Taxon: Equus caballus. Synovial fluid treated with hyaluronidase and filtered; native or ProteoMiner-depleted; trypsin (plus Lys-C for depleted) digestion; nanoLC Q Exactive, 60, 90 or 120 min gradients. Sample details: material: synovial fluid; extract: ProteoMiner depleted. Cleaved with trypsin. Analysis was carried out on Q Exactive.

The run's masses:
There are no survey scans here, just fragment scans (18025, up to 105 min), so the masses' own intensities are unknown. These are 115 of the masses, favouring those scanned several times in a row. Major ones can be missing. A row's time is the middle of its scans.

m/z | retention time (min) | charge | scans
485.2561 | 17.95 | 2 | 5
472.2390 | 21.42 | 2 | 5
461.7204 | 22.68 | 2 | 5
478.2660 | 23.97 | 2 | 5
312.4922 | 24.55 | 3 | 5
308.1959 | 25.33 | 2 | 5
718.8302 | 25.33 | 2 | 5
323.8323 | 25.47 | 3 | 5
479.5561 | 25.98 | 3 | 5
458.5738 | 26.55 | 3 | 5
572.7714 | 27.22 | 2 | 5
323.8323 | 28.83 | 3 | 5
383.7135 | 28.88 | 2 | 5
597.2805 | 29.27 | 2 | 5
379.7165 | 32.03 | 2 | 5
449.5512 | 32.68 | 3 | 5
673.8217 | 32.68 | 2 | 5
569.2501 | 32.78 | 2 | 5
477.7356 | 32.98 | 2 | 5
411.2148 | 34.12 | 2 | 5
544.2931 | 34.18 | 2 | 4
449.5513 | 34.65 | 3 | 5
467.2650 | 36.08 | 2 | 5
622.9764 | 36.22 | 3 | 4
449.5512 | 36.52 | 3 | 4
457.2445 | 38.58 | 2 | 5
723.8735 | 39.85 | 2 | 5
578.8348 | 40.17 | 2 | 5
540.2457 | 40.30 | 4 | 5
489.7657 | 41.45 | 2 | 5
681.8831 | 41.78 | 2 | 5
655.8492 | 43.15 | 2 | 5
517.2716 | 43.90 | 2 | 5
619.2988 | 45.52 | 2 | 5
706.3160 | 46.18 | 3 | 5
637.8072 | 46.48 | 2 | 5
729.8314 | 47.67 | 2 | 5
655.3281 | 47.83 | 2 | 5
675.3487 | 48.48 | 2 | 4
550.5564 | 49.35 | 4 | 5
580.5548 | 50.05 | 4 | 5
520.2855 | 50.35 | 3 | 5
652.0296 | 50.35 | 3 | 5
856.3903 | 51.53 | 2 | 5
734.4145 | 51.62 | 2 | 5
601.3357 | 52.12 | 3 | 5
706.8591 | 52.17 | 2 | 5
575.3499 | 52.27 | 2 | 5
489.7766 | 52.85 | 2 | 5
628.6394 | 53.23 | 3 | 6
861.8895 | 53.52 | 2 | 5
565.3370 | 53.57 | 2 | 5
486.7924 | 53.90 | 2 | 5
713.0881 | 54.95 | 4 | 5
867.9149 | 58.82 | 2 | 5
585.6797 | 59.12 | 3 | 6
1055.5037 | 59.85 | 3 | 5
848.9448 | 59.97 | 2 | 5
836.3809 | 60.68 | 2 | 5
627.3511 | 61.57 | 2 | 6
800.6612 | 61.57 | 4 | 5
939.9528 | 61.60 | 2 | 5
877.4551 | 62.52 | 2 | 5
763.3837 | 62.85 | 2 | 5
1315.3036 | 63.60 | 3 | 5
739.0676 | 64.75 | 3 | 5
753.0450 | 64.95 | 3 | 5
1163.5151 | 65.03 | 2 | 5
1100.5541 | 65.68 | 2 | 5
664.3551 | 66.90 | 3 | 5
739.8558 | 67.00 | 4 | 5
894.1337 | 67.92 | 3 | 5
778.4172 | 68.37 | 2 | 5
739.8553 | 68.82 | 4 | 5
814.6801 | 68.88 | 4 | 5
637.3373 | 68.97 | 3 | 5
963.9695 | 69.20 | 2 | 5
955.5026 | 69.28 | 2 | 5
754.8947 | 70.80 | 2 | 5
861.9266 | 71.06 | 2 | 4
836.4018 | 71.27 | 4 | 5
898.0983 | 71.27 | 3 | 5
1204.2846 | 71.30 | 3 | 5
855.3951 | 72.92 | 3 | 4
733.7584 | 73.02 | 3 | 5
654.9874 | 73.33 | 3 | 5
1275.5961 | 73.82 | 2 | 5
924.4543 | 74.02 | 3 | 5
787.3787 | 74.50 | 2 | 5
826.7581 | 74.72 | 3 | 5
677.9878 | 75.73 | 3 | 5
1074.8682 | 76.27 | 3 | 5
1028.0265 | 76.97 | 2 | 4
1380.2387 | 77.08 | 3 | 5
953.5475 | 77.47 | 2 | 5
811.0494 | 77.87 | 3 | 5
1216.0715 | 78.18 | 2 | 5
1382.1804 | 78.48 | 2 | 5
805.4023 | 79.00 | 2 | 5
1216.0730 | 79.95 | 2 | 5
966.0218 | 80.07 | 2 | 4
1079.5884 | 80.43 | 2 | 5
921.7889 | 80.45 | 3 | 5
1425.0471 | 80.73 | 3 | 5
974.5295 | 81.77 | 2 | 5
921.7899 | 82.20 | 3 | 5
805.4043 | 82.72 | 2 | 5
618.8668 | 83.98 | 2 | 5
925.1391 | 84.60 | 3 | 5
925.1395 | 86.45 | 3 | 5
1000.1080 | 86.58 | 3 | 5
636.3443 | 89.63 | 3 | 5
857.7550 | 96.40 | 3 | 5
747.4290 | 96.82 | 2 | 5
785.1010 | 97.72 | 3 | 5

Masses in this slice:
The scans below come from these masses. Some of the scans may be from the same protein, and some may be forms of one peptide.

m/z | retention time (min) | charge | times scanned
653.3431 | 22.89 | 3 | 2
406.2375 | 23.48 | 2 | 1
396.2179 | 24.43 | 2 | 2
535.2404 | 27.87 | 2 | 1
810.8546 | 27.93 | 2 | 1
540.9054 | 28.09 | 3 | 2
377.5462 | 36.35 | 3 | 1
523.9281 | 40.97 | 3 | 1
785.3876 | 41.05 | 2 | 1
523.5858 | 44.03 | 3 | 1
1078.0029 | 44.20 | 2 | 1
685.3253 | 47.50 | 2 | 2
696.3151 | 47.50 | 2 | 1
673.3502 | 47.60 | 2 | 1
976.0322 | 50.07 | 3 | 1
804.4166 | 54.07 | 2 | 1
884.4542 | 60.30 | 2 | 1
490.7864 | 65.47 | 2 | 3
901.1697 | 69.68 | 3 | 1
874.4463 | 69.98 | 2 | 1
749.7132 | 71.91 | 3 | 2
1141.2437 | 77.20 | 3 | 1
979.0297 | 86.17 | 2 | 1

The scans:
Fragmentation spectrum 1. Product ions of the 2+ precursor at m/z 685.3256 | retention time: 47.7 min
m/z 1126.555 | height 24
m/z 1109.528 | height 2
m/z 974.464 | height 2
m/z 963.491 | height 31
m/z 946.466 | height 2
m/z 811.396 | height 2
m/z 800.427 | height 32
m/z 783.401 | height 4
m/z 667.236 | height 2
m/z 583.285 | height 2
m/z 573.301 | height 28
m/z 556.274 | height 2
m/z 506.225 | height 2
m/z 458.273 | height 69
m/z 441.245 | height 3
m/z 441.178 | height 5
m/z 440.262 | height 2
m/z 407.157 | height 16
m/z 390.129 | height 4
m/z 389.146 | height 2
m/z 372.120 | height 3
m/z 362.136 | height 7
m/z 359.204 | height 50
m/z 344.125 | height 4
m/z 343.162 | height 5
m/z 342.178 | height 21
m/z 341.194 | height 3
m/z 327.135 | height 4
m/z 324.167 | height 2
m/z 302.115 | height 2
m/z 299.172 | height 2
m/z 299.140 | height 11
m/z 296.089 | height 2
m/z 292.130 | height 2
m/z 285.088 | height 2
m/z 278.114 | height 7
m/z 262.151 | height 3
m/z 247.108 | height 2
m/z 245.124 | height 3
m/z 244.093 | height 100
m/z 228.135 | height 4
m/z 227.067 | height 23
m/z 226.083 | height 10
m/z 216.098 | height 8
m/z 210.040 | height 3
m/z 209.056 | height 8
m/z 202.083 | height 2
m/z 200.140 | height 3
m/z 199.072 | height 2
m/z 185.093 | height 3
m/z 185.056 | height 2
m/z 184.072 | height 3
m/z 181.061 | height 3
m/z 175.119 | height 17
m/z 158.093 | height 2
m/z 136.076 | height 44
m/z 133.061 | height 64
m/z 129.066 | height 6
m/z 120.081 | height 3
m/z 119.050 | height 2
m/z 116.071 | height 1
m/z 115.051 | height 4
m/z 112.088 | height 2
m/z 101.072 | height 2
Peptide matches:
* DQYYNIDVPSR (confidence 0.99)
Assigned peaks:
101.072: Imm-Q
112.088: Imm-R-17
136.076: Imm-Y
158.093: y(1)-17
175.119: y(1)
185.093: PS internal
200.140: NI-28 internal
216.098: a(2)
226.083: b(2)-18
227.067: b(2)-17
228.135: NI internal
244.093: b(2)
245.124: y(2)-17
262.151: y(2)
278.114: YN internal
292.130: QY internal
299.140: YY-28 internal
327.135: YY internal
341.194: y(3)-18
342.178: y(3)-17
343.162: NID internal
359.204: y(3)
389.146: b(3)-18
390.129: b(3)-17
407.157: b(3)
440.262: y(4)-18
441.178: YYN internal
441.245: y(4)-17
458.273: y(4)
506.225: YNID internal
556.274: y(5)-17
573.301: y(5)
667.236: b(5)-17
783.401: y(7)-17
800.427: y(7)
946.466: y(8)-17
963.491: y(8)
1109.528: y(9)-17
1126.555: y(9)

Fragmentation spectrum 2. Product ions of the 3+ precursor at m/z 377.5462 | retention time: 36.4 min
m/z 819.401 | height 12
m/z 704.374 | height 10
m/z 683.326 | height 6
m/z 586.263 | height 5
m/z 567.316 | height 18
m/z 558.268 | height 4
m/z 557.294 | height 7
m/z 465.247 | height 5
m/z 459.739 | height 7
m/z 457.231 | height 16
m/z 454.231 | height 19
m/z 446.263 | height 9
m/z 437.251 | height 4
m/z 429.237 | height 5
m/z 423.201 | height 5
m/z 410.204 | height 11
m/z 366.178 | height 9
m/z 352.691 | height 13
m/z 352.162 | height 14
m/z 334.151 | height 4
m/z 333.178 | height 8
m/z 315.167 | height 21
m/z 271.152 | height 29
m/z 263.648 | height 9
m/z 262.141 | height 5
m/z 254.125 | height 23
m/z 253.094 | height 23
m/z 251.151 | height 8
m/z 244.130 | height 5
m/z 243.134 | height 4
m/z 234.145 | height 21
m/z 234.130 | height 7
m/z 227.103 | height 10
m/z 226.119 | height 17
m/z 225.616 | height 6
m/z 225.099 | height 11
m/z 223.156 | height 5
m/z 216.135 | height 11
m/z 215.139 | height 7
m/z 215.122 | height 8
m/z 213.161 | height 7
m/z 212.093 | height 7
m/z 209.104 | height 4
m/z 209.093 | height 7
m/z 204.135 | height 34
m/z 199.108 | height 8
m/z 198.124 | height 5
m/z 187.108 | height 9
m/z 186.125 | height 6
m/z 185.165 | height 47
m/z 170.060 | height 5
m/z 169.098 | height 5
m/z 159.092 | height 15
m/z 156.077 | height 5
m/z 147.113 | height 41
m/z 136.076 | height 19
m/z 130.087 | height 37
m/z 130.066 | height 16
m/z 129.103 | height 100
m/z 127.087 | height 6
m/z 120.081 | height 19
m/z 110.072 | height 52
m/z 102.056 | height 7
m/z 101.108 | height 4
Peptide matches:
* VLVDHLGYSK (confidence 0.99)
Assigned peaks:
101.108: Imm-K
110.072: Imm-H
129.103: y(1)-18
130.087: y(1)-17
136.076: Imm-Y
147.113: y(1)
185.165: a(2)
199.108: y(3)^2
213.161: b(2)
216.135: y(2)-18
234.145: y(2)
352.162: VDH internal
352.691: y(6)^2
366.178: DHL internal
410.204: y(7)^2
423.201: DHLG internal
454.231: y(4)
459.739: y(8)^2
465.247: LVDH internal
567.316: y(5)
704.374: y(6)
819.401: y(7)

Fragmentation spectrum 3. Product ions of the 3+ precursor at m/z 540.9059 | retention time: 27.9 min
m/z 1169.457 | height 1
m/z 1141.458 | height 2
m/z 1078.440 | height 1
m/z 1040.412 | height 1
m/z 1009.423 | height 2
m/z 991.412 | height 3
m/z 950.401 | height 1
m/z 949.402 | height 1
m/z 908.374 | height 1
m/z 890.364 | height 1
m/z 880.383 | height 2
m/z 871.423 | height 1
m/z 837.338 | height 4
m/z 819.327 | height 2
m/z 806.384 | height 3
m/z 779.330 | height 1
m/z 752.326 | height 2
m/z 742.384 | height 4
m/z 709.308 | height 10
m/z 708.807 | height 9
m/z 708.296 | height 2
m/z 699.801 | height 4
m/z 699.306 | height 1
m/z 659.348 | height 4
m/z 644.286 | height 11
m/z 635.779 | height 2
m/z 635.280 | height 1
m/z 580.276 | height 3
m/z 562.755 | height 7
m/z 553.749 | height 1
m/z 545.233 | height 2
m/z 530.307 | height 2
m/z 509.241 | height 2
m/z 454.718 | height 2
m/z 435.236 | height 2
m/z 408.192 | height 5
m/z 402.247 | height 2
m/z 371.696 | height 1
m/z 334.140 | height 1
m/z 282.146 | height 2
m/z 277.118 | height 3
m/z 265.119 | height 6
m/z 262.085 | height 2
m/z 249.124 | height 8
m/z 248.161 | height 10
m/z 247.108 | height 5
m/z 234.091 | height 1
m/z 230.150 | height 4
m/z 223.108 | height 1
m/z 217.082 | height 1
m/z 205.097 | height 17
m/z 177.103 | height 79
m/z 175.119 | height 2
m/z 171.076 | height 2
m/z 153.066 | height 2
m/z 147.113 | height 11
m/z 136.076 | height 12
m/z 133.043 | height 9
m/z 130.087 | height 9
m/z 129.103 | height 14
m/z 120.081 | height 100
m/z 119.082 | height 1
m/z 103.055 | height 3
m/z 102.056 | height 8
Peptide matches:
* GFEYSERGDATC[+57.0215]TK (confidence 0.99)
Assigned peaks:
102.056: Imm-E
120.081: Imm-F
129.103: y(1)-18
130.087: y(1)-17
133.043: Imm-C(cam)
136.076: Imm-Y
147.113: y(1)
177.103: a(2)
205.097: b(2)
217.082: SE internal
230.150: y(2)-18
234.091: TC[+57.0215]-28 internal
248.161: y(2)
249.124: FE-28 internal
262.085: TC[+57.0215] internal
277.118: FE internal
334.140: b(3)
408.192: y(3)
454.718: y(8)^2
509.241: y(4)
553.749: y(10)-18^2
562.755: y(10)^2
580.276: y(5)
635.280: y(11)-18^2
635.779: y(11)-17^2
644.286: y(11)^2
699.801: y(12)-18^2
708.807: y(12)^2
709.308: y(12)^2 M+1
752.326: y(7)

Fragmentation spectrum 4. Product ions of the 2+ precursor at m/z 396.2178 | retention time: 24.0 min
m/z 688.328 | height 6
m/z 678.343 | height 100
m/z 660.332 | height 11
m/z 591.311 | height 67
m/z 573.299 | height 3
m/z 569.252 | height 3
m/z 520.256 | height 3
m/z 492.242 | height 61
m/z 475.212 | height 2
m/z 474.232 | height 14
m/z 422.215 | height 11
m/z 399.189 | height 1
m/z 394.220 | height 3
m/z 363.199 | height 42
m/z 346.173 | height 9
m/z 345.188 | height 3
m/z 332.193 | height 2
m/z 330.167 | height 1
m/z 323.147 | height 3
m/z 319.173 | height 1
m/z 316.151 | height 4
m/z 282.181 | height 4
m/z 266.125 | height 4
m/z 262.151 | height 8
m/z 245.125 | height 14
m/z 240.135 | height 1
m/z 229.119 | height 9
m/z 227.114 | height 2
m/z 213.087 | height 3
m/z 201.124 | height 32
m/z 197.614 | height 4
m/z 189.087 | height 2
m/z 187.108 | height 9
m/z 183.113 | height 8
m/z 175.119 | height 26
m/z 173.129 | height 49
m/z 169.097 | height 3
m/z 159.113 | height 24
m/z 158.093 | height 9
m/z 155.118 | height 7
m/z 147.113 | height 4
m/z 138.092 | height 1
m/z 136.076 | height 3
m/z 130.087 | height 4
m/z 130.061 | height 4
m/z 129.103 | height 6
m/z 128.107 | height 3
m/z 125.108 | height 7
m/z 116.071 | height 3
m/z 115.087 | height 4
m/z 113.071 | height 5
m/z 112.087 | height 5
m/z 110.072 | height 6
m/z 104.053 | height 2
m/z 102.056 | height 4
Peptide matches:
* LSVETSR (confidence 0.99)
Assigned peaks:
102.056: Imm-E
112.087: Imm-R-17
158.093: y(1)-17
159.113: SV-28 internal
169.097: SV-18 internal
173.129: a(2)
175.119: y(1)
183.113: b(2)-18
187.108: SV internal
189.087: TS internal
201.124: b(2)
229.119: VE internal
245.125: y(2)-17
262.151: y(2)
282.181: b(3)-18
316.151: SVE internal
330.167: VET internal
345.188: y(3)-18
346.173: y(3)-17
363.199: y(3)
474.232: y(4)-18
475.212: y(4)-17
492.242: y(4)
573.299: y(5)-18
591.311: y(5)
660.332: y(6)-18
678.343: y(6)

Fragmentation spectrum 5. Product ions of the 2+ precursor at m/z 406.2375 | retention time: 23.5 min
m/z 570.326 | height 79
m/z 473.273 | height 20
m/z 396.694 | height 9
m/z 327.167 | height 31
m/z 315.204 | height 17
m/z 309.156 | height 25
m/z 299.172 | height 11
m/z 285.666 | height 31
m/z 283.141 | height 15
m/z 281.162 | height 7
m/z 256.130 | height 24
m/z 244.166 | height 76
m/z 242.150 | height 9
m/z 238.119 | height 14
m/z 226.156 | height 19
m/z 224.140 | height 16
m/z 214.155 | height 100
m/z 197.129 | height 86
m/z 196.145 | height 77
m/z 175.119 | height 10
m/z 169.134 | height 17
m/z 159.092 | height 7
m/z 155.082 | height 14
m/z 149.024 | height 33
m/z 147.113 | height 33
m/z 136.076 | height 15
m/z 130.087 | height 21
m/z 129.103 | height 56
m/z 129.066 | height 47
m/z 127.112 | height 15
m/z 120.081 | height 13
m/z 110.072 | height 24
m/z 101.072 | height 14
Peptide matches:
* QIPGTAPK (confidence 0.98)
Assigned peaks:
101.072: a(1)
129.103: y(1)-18
130.087: y(1)-17
147.113: y(1)
155.082: PG internal
214.155: a(2)
224.140: b(2)-18
226.156: y(2)-18
238.119: PGT-18 internal
242.150: b(2)
244.166: y(2)
256.130: PGT internal
285.666: y(6)^2
315.204: y(3)
327.167: PGTA internal
473.273: y(5)
570.326: y(6)

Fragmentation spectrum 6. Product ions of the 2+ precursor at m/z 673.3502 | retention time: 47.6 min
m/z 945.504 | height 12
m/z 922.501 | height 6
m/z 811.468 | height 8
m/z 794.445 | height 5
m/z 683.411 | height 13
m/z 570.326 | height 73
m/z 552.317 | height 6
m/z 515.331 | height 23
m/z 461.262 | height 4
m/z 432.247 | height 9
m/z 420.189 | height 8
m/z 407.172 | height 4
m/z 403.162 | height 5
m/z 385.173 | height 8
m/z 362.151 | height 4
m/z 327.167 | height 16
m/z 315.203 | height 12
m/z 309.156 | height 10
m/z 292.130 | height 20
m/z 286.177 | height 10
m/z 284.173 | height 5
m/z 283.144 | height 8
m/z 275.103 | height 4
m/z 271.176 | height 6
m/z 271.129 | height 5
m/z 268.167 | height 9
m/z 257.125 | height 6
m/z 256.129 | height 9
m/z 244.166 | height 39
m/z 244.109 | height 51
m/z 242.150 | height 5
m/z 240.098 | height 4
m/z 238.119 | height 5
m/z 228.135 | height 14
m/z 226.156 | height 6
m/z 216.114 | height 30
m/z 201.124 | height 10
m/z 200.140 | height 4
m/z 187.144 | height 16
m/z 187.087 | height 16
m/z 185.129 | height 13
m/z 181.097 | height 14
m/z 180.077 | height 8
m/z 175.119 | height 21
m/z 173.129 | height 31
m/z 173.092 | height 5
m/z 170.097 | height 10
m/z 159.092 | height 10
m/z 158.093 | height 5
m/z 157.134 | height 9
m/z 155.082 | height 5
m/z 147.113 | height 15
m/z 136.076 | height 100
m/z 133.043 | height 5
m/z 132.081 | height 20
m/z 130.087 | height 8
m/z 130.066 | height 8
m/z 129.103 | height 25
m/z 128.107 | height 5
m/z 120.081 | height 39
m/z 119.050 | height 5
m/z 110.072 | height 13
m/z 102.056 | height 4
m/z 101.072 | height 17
Compared with scan 5, this peptide measures about 534.23 Da heavier. Shared peaks include that scan's y(1), y(2), y(3) and y(6).
Peptide matches:
* GWYQQIPGTAPK (confidence 0.99)
Assigned peaks:
101.072: Imm-Q
129.103: y(1)-18
130.087: y(1)-17
136.076: Imm-Y
147.113: y(1)
155.082: PG internal
159.092: Imm-W
173.092: TA internal
216.114: a(2)
226.156: y(2)-18
238.119: PGT-18 internal
242.150: QI internal
244.109: b(2)
244.166: y(2)
256.129: PGT internal
257.125: QQ internal
268.167: IPG internal
292.130: YQ internal
315.203: y(3)
327.167: PGTA internal
407.172: b(3)
420.189: YQQ internal
461.262: y(9)-18^2
552.317: y(6)-18
570.326: y(6)
683.411: y(7)
794.445: y(8)-17
811.468: y(8)
922.501: y(9)-17

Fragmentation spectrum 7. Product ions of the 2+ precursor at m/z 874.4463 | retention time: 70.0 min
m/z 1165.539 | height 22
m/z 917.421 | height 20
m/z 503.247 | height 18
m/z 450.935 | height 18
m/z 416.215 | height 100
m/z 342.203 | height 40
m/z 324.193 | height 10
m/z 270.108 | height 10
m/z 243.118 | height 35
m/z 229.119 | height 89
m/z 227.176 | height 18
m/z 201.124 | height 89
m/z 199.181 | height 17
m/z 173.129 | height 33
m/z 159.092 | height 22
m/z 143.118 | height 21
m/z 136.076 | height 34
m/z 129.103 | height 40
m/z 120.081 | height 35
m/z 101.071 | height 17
Peptide matches:
* EVLLQTFLDDASPGDK (confidence 0.90)
Assigned peaks:
101.071: Imm-Q
120.081: Imm-F
129.103: y(1)-18
199.181: LL-28 internal
201.124: a(2)
227.176: LL internal
229.119: b(2)
270.108: PGD internal
324.193: b(3)-18
342.203: b(3)
416.215: y(4)
503.247: y(5)
917.421: y(9)
1165.539: y(11)

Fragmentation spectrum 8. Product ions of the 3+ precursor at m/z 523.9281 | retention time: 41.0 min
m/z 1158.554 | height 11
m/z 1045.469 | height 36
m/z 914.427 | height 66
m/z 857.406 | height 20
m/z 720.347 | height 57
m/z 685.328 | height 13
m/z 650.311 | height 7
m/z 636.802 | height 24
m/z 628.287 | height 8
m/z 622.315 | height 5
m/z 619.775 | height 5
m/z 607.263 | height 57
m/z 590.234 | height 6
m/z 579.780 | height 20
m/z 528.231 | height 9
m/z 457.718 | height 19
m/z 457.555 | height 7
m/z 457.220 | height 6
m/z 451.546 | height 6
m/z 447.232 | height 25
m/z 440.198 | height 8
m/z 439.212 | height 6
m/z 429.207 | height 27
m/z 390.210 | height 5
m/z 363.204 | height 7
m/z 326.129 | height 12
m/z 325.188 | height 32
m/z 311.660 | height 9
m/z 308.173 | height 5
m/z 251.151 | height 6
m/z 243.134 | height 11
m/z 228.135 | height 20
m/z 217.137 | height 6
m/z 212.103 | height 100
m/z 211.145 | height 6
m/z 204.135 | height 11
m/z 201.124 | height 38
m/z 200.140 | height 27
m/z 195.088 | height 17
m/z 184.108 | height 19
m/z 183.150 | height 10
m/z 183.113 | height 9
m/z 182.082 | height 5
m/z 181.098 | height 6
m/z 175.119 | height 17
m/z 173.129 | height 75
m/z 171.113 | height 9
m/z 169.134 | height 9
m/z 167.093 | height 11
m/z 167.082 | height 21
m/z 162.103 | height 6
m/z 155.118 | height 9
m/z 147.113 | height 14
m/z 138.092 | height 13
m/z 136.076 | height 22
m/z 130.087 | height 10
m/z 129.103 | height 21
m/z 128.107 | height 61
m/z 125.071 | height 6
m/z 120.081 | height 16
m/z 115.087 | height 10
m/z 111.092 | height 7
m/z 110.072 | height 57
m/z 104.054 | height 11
Peptide matches:
* VTPNLMGHLC[+57.0215]GNTR (confidence 0.99)
Assigned peaks:
104.054: Imm-M
110.072: Imm-H
167.093: GH-28 internal
173.129: a(2)
175.119: y(1)
183.113: b(2)-18
184.108: PN-28 internal
195.088: GH internal
200.140: NL-28 internal
201.124: b(2)
212.103: PN internal
228.135: NL internal
251.151: HL internal
308.173: GHL internal
325.188: PNL internal
326.129: MGH internal
390.210: y(3)
429.207: y(7)^2
439.212: LMGH internal
447.232: y(4)
457.220: y(12)^3
457.555: y(12)^3 M+1
457.718: y(8)^2
579.780: y(10)^2
590.234: y(5)-17
607.263: y(5)
628.287: y(11)-17^2
636.802: y(11)^2
650.311: PNLMGH internal
685.328: y(12)^2
720.347: y(6)
857.406: y(7)
914.427: y(8)
1045.469: y(9)
1158.554: y(10)

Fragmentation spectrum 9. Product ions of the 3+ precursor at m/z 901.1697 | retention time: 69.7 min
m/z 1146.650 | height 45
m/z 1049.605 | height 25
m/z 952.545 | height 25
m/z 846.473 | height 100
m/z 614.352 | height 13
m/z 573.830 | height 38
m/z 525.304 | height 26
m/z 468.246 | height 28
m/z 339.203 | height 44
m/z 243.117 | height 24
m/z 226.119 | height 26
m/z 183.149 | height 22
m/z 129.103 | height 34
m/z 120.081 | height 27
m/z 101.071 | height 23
Peptide matches:
* PPLPQEAIPLQEELPPPQLPLEQK (confidence 0.60)
* another sequence or form (confidence 0.40)
Assigned peaks:
101.071: Imm-Q
129.103: y(1)-18
226.119: PQ internal
339.203: LPQ internal
468.246: LPQE internal
525.304: y(9)^2
573.830: y(10)^2
614.352: y(5)
846.473: b(8)
952.545: y(8)
1049.605: y(9)
1146.650: y(10)

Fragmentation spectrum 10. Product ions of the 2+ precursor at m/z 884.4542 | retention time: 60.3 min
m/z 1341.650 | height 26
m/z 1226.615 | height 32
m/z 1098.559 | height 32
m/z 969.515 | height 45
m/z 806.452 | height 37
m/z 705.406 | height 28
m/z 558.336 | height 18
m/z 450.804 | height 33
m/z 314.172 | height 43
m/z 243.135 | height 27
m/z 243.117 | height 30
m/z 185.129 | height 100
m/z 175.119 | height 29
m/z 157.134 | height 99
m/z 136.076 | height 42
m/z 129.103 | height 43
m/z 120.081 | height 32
Peptide matches:
* ALELDQEYTFGQVVR (confidence 0.99)
Assigned peaks:
120.081: Imm-F
136.076: Imm-Y
157.134: a(2)
175.119: y(1)
185.129: b(2)
243.135: LE internal
314.172: b(3)
558.336: y(5)
705.406: y(6)
806.452: y(7)
969.515: y(8)
1098.559: y(9)
1226.615: y(10)
1341.650: y(11)

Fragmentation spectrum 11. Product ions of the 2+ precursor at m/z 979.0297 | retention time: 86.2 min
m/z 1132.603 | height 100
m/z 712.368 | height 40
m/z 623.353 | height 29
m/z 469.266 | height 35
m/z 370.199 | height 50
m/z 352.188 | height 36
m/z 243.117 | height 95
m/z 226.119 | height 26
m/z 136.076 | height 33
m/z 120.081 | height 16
Peptide matches:
* [+26.0157]-ITEVWGIPSPIDTVFTR (confidence 0.40)
* another sequence or form (confidence 0.60)
Assigned peaks:
120.081: Imm-F
352.188: b(3)-18
370.199: b(3)
469.266: b(4)
623.353: y(5)
712.368: b(6)
1132.603: y(10)

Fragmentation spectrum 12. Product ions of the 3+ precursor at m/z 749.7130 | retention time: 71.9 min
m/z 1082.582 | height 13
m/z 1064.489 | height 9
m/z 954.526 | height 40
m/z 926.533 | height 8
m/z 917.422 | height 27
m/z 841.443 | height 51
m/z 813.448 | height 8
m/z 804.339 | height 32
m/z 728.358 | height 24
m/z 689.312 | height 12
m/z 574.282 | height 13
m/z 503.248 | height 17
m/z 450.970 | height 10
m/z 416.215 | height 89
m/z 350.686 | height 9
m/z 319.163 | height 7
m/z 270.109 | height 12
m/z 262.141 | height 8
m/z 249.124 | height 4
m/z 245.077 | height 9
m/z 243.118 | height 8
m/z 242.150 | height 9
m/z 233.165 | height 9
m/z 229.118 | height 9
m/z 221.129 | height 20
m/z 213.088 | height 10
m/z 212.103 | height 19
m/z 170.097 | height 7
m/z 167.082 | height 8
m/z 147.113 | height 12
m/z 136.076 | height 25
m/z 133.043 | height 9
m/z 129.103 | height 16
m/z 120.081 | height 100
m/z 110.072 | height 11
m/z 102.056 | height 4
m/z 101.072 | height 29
Compared with scan 7, this peptide measures about 499.24 Da heavier. Shared peaks include scan 7's y(4), y(5) and y(9). Shifted by that mass: scan 7's b(2) to 728.358 (b(6) here), b(3) to 841.443 (b(7) here).
Peptide matches:
* DEVREVLLQTFLDDASPGDK (confidence 0.99)
Assigned peaks:
101.072: Imm-Q
102.056: Imm-E
120.081: Imm-F
129.103: y(1)-18
147.113: y(1)
221.129: TF-28 internal
229.118: EV internal
242.150: LQ internal
245.077: b(2)
249.124: TF internal
262.141: y(2)
270.109: PGD internal
319.163: y(3)
416.215: y(4)
503.248: y(5)
574.282: y(6)
689.312: y(7)
728.358: b(6)
804.339: y(8)
813.448: a(7)
841.443: b(7)
917.422: y(9)
926.533: a(8)
954.526: b(8)
1064.489: y(10)
1082.582: b(9)

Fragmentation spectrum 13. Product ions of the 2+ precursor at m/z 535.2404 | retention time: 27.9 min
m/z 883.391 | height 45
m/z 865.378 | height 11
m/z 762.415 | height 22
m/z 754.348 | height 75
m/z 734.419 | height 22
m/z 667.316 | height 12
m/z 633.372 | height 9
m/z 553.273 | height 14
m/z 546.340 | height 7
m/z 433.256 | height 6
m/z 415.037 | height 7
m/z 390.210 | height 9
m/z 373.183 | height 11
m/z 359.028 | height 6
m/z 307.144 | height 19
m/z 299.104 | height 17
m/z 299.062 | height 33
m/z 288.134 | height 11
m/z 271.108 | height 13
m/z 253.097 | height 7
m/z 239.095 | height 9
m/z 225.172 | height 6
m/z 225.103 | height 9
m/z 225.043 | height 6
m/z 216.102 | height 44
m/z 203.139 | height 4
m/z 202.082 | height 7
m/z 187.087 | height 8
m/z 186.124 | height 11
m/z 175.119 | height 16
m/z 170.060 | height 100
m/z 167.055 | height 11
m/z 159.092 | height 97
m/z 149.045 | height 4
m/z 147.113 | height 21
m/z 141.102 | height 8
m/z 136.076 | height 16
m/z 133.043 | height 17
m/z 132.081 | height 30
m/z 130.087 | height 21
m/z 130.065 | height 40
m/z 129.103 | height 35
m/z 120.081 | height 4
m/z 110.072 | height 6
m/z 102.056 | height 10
Peptide matches:
* WESNYNTR (confidence 0.99)
Assigned peaks:
102.056: Imm-E
136.076: Imm-Y
159.092: Imm-W
175.119: y(1)
288.134: a(2)
373.183: y(3)-17
390.210: y(3)
553.273: y(4)
667.316: y(5)
754.348: y(6)
865.378: y(7)-18
883.391: y(7)
Probable second peptide in the scan: RIYLSEC[+57.0215]K, charge 2, m/z 534.78; its peaks: y(1) 147.113, y(2) 307.144, b(3) 433.256, b(4) 546.340, b(5) 633.372, b(6) 762.415

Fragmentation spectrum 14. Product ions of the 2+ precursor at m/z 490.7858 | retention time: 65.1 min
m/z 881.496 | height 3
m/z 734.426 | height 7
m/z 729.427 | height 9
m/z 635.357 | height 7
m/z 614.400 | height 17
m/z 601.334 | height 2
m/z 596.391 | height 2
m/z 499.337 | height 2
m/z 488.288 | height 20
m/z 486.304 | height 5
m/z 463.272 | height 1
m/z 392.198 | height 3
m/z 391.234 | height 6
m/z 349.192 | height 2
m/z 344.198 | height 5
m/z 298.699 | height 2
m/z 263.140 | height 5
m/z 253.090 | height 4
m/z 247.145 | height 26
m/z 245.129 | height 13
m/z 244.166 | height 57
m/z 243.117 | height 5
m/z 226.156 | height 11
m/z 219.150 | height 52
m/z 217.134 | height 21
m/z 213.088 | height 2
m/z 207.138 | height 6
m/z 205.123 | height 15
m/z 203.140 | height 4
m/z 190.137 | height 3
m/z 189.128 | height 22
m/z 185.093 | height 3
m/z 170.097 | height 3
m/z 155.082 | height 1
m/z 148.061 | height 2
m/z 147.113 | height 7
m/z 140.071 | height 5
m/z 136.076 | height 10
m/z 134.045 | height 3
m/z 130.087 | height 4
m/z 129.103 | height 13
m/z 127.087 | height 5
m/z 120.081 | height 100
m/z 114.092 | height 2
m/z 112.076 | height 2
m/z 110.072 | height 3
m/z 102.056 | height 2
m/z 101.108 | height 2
Peptide matches:
* VFVFPFPK (confidence 0.99)
Assigned peaks:
101.108: Imm-K
120.081: Imm-F
129.103: y(1)-18
130.087: y(1)-17
147.113: y(1)
217.134: FP-28 internal
219.150: a(2)
226.156: y(2)-18
244.166: y(2)
245.129: FP internal
247.145: b(2)
344.198: VFP internal
391.234: y(3)
392.198: FPF internal
488.288: y(4)
635.357: y(5)
734.426: y(6)
881.496: y(7)

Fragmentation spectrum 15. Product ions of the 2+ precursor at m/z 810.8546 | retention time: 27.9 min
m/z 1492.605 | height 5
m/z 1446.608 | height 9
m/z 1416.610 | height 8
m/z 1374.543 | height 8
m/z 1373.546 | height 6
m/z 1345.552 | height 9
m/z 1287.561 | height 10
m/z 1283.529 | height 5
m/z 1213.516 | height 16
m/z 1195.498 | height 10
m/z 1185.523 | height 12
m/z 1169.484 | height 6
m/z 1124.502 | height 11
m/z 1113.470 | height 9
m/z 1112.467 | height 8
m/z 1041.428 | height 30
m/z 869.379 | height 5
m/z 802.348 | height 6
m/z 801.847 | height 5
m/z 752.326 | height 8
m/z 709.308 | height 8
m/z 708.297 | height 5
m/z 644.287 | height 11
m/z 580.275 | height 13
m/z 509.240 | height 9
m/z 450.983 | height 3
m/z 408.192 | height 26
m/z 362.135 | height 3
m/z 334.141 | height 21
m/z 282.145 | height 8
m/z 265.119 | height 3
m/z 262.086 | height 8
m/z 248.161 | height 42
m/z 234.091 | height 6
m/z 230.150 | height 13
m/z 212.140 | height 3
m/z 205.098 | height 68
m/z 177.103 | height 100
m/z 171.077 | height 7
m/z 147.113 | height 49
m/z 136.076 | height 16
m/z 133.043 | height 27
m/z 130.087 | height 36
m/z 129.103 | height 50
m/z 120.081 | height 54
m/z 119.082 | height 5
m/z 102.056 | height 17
Same neutral mass as scan 3, in a different charge state and at about the same time. Shared peaks include that scan's b(3), y(1), y(2), y(3), y(4), y(5), y(7) and y(11)^2.
Peptide matches:
* GFEYSERGDATC[+57.0215]TK (confidence 0.99)
Assigned peaks:
102.056: Imm-E
120.081: Imm-F
129.103: y(1)-18
130.087: y(1)-17
133.043: Imm-C(cam)
136.076: Imm-Y
147.113: y(1)
177.103: a(2)
205.098: b(2)
230.150: y(2)-18
234.091: TC[+57.0215]-28 internal
248.161: y(2)
262.086: TC[+57.0215] internal
334.141: b(3)
408.192: y(3)
509.240: y(4)
580.275: y(5)
644.287: y(11)^2
752.326: y(7)
801.847: parent-18^2
802.348: parent-18^2 M+1
869.379: b(7)
1041.428: b(9)
1112.467: b(10)
1113.470: b(10) M+1
1124.502: y(10)
1185.523: a(11)
1195.498: b(11)-18
1213.516: b(11)
1287.561: y(11)
1345.552: a(12)
1373.546: b(12)
1374.543: b(12) M+1
1416.610: y(12)

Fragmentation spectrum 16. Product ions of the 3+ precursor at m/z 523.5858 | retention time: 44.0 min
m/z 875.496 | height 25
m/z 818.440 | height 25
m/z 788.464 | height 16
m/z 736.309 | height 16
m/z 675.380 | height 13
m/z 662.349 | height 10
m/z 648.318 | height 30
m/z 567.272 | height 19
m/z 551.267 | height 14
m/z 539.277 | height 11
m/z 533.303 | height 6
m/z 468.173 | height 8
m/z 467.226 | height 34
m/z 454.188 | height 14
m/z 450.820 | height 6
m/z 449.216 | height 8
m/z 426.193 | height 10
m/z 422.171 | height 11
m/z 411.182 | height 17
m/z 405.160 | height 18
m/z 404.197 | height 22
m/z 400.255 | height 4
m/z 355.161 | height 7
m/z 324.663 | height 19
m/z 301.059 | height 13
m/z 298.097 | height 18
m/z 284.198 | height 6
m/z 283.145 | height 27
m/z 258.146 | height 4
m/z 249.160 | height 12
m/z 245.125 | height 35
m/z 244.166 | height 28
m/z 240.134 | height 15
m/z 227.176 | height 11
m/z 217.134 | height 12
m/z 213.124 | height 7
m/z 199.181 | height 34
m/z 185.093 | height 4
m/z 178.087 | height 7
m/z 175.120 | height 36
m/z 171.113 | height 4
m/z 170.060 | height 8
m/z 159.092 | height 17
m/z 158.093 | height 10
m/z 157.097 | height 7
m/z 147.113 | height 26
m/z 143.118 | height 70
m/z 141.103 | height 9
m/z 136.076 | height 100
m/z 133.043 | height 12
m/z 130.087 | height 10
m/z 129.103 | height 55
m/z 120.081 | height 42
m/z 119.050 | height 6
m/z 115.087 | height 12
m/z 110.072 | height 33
Peptide matches:
* GVC[+57.0215]HIPAADPFC[+57.0215]PK (confidence 0.99)
Assigned peaks:
110.072: Imm-H
120.081: Imm-F
129.103: a(2)
130.087: y(1)-17
133.043: Imm-C(cam)
147.113: y(1)
157.097: b(2)
240.134: PAA internal
244.166: y(2)
324.663: y(5)^2
355.161: PAAD internal
404.197: y(3)
405.160: PFC[+57.0215] internal
411.182: C[+57.0215]HI internal
426.193: a(4)
454.188: b(4)
539.277: a(5)
551.267: y(4)
567.272: b(5)
648.318: y(5)

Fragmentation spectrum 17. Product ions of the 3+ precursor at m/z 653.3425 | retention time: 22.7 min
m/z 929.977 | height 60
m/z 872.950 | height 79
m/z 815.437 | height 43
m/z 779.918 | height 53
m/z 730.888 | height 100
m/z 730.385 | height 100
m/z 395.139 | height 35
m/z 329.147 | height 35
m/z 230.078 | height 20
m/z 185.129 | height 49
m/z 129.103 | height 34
Peptide matches:
* VNDAVTND[+57.0215]RVQTTRPSK (confidence 0.35)
* another sequence or form (confidence 0.65)
Assigned peaks:
129.103: y(1)-18
230.078: ND internal
329.147: b(3)
730.385: y(12)^2
730.888: y(12)^2 M+1
779.918: y(13)^2
815.437: y(14)^2
872.950: y(15)^2
929.977: y(16)^2

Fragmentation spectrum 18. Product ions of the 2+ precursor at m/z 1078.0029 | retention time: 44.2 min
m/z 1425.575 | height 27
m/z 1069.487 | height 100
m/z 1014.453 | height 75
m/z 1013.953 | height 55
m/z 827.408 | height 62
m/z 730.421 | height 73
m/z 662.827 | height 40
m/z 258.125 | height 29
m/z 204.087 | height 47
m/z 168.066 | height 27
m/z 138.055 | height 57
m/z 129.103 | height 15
Peptide matches:
* AWEDTLDRYC[+57.0215]DREQAVK (confidence 0.90)
Assigned peaks:
129.103: y(1)-18
258.125: b(2)
662.827: y(10)^2
730.421: y(6)
827.408: y(13)^2
1069.487: parent-17^2
1425.575: b(11)

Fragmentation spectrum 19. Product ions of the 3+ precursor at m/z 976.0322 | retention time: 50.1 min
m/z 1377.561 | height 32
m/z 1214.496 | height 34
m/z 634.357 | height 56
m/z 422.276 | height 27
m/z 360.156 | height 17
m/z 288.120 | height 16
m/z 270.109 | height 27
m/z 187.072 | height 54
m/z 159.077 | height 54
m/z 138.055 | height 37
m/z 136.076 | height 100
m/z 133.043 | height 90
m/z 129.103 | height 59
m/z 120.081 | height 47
Peptide matches:
* DATC[+57.0215]NC[+57.0215]DFNC[+57.0215]QYYMEC[+57.0215]C[+57.0215]PDFKK (confidence 0.90)
Assigned peaks:
120.081: Imm-F
129.103: y(1)-18
133.043: Imm-C(cam)
136.076: Imm-Y
159.077: a(2)
187.072: b(2)
270.109: b(3)-18
288.120: b(3)
360.156: PDF internal
422.276: y(3)
634.357: y(5)
1214.496: y(9)
1377.561: y(10)

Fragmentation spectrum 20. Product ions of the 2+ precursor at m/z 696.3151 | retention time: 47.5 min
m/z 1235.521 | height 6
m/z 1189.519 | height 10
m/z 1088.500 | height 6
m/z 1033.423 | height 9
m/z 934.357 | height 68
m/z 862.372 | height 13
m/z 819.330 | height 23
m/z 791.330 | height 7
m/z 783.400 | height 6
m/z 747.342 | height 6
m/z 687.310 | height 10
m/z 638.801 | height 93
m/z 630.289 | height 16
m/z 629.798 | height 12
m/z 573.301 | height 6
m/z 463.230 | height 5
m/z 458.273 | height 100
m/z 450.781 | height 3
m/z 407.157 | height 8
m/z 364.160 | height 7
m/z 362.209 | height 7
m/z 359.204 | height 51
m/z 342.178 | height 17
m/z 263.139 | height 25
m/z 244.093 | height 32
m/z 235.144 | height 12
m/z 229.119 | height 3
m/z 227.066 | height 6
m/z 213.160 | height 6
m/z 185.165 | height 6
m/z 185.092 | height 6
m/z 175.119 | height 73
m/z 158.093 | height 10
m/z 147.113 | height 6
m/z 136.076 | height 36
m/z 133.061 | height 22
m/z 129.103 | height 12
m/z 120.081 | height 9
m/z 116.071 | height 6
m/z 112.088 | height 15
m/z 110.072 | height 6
Peptide matches: not identified

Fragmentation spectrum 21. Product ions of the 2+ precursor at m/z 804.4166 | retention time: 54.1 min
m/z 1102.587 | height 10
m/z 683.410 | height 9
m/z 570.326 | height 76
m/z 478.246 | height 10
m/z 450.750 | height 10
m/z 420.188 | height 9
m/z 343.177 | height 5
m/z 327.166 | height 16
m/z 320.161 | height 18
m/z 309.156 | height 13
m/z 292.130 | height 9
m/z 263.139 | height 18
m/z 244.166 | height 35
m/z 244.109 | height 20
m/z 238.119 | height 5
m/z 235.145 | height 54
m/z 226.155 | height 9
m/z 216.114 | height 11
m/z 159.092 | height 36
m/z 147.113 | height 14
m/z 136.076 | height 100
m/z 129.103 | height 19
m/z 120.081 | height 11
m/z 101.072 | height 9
Compared with scan 6, the neutral mass is about 262.13 Da heavier. Recurring here: that scan's y(1), y(2), y(6) and y(7).
Peptide matches:
* YVGWYQQIPGTAPK (confidence 0.99)
Assigned peaks:
101.072: Imm-Q
129.103: y(1)-18
136.076: Imm-Y
147.113: y(1)
159.092: Imm-W
216.114: GW-28 internal
226.155: y(2)-18
235.145: a(2)
244.109: GW internal
244.166: y(2)
263.139: b(2)
292.130: YQ internal
320.161: b(3)
327.166: PGTA internal
343.177: VGW internal
420.188: YQQ internal
570.326: y(6)
683.410: y(7)
1102.587: y(10)

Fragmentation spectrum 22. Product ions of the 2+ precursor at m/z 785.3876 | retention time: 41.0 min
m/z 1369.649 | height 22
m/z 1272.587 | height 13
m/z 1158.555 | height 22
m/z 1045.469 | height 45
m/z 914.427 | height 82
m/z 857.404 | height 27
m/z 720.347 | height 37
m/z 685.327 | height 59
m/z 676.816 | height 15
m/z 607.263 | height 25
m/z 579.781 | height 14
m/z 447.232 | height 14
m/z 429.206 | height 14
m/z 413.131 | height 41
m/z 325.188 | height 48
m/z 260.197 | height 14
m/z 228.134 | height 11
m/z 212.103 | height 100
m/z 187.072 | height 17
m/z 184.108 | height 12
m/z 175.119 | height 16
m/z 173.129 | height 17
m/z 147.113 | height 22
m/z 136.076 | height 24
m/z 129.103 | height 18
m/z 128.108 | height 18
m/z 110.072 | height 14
Same neutral mass as scan 8, at another charge and at about the same time. Recurring here: scan 8's y(6), y(7), y(7)^2, y(8), y(9), y(10), y(10)^2 and y(12)^2.
Peptide matches:
* VTPNLMGHLC[+57.0215]GNTR (confidence 0.99)
Assigned peaks:
110.072: Imm-H
173.129: a(2)
175.119: y(1)
184.108: PN-28 internal
212.103: PN internal
228.134: NL internal
325.188: PNL internal
429.206: y(7)^2
447.232: y(4)
579.781: y(10)^2
607.263: y(5)
676.816: y(12)-17^2
685.327: y(12)^2
720.347: y(6)
857.404: y(7)
914.427: y(8)
1045.469: y(9)
1158.555: y(10)
1272.587: y(11)
1369.649: y(12)

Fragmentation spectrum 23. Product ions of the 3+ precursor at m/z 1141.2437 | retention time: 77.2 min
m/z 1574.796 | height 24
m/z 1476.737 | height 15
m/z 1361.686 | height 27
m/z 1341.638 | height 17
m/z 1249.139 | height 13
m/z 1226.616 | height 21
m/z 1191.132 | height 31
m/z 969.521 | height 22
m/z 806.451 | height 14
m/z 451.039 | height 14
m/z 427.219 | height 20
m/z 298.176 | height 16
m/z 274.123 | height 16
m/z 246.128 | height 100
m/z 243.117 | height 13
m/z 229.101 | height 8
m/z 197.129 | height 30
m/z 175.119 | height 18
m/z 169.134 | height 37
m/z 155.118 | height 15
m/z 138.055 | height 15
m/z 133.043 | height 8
Against scan 10, the neutral mass is about 1653.82 Da heavier. The peaks in common include scan 10's y(1), y(7), y(8), y(10) and y(11).
Peptide matches:
* C[+57.0215]LPVTEPEN[+0.9840]GRLISSALELDQEYTFGQVVR (confidence 0.85)
* another sequence or form (confidence 0.15)
Assigned peaks:
133.043: a(1)
169.134: PV-28 internal
175.119: y(1)
197.129: PV internal
246.128: a(2)
274.123: b(2)
298.176: PVT internal
427.219: PVTE internal
806.451: y(7)
969.521: y(8)
1191.132: y(21)^2
1226.616: y(10)
1341.638: y(11)
1361.686: y(24)^2
1476.737: y(26)^2
1574.796: y(28)^2

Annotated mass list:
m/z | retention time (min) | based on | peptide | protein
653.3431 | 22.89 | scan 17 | VNDAVTND[+57.0215]RVQTTRPSK (only a guess) | a variant or close relative of IGL, if the peptide is right
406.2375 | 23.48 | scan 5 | QIPGTAPK | IGL
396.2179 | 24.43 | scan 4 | LSVETSR | IGHM
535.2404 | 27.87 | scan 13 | WESNYNTR | LYZ
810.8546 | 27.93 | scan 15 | GFEYSERGDATC[+57.0215]TK | CFH
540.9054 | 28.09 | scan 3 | GFEYSERGDATC[+57.0215]TK | CFH
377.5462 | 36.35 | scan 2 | VLVDHLGYSK | APOB
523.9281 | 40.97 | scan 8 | VTPNLMGHLC[+57.0215]GNTR | ECM1
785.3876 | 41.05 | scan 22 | VTPNLMGHLC[+57.0215]GNTR | ECM1
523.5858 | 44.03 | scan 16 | GVC[+57.0215]HIPAADPFC[+57.0215]PK | S-methyl-5'-thioadenosine phosphorylase (A0A3Q2KL85)
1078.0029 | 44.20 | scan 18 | AWEDTLDRYC[+57.0215]DREQAVK | ECM1
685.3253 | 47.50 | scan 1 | DQYYNIDVPSR | SMB domain-containing protein (F6VTD3)
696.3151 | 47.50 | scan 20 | unknown | -
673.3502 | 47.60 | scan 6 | GWYQQIPGTAPK | IGL
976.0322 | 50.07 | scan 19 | DATC[+57.0215]NC[+57.0215]DFNC[+57.0215]QYYMEC[+57.0215]C[+57.0215]PDFKK | SMB domain-containing protein (F6VTD3)
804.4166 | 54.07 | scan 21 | YVGWYQQIPGTAPK | IGL
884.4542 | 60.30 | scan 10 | ALELDQEYTFGQVVR | CFH
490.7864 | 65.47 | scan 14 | VFVFPFPK | FETUB
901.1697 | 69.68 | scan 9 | PPLPQEAIPLQEELPPPQLPLEQK (uncertain) | ECM1, if the peptide is right
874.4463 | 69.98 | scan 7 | EVLLQTFLDDASPGDK | APOB
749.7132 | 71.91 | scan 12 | DEVREVLLQTFLDDASPGDK | APOB
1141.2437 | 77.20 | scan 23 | C[+57.0215]LPVTEPEN[+0.9840]GRLISSALELDQEYTFGQVVR | CFH
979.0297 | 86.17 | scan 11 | [+26.0157]-ITEVWGIPSPIDTVFTR (only a guess) | SMB domain-containing protein (F6VTD3), if the peptide is right

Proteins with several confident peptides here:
- Scans 1 and 19: 2 peptides of SMB domain-containing protein (F6VTD3). These scans cover residues 41-62 and 343-353 of its 374 residues. Scan 11 may belong here too.
- Scans 2, 7 and 12: 3 peptides of Apolipoprotein B (APOB, A0A3Q2HRX3). These scans cover residues 533-552 and 728-737 of its 4562 residues.
- Scans 3, 10, 15 and 23: 3 peptides of Complement factor H (CFH, F7E3H8). These scans cover residues 154-183 and 248-261 of its 1192 residues.
- Scans 5, 6 and 21: 3 peptides of Immmunoglobulin lambda light chain variable region (IGL, A0A0A1E981). These scans cover residues 53-66 of its 225 residues. Scan 17 may belong here too.
- Scans 8, 18 and 22: 2 peptides of Extracellular matrix protein 1 (ECM1, F6QYS3). These scans cover residues 383-399 and 439-452 of its 562 residues. Scan 9 may belong here too.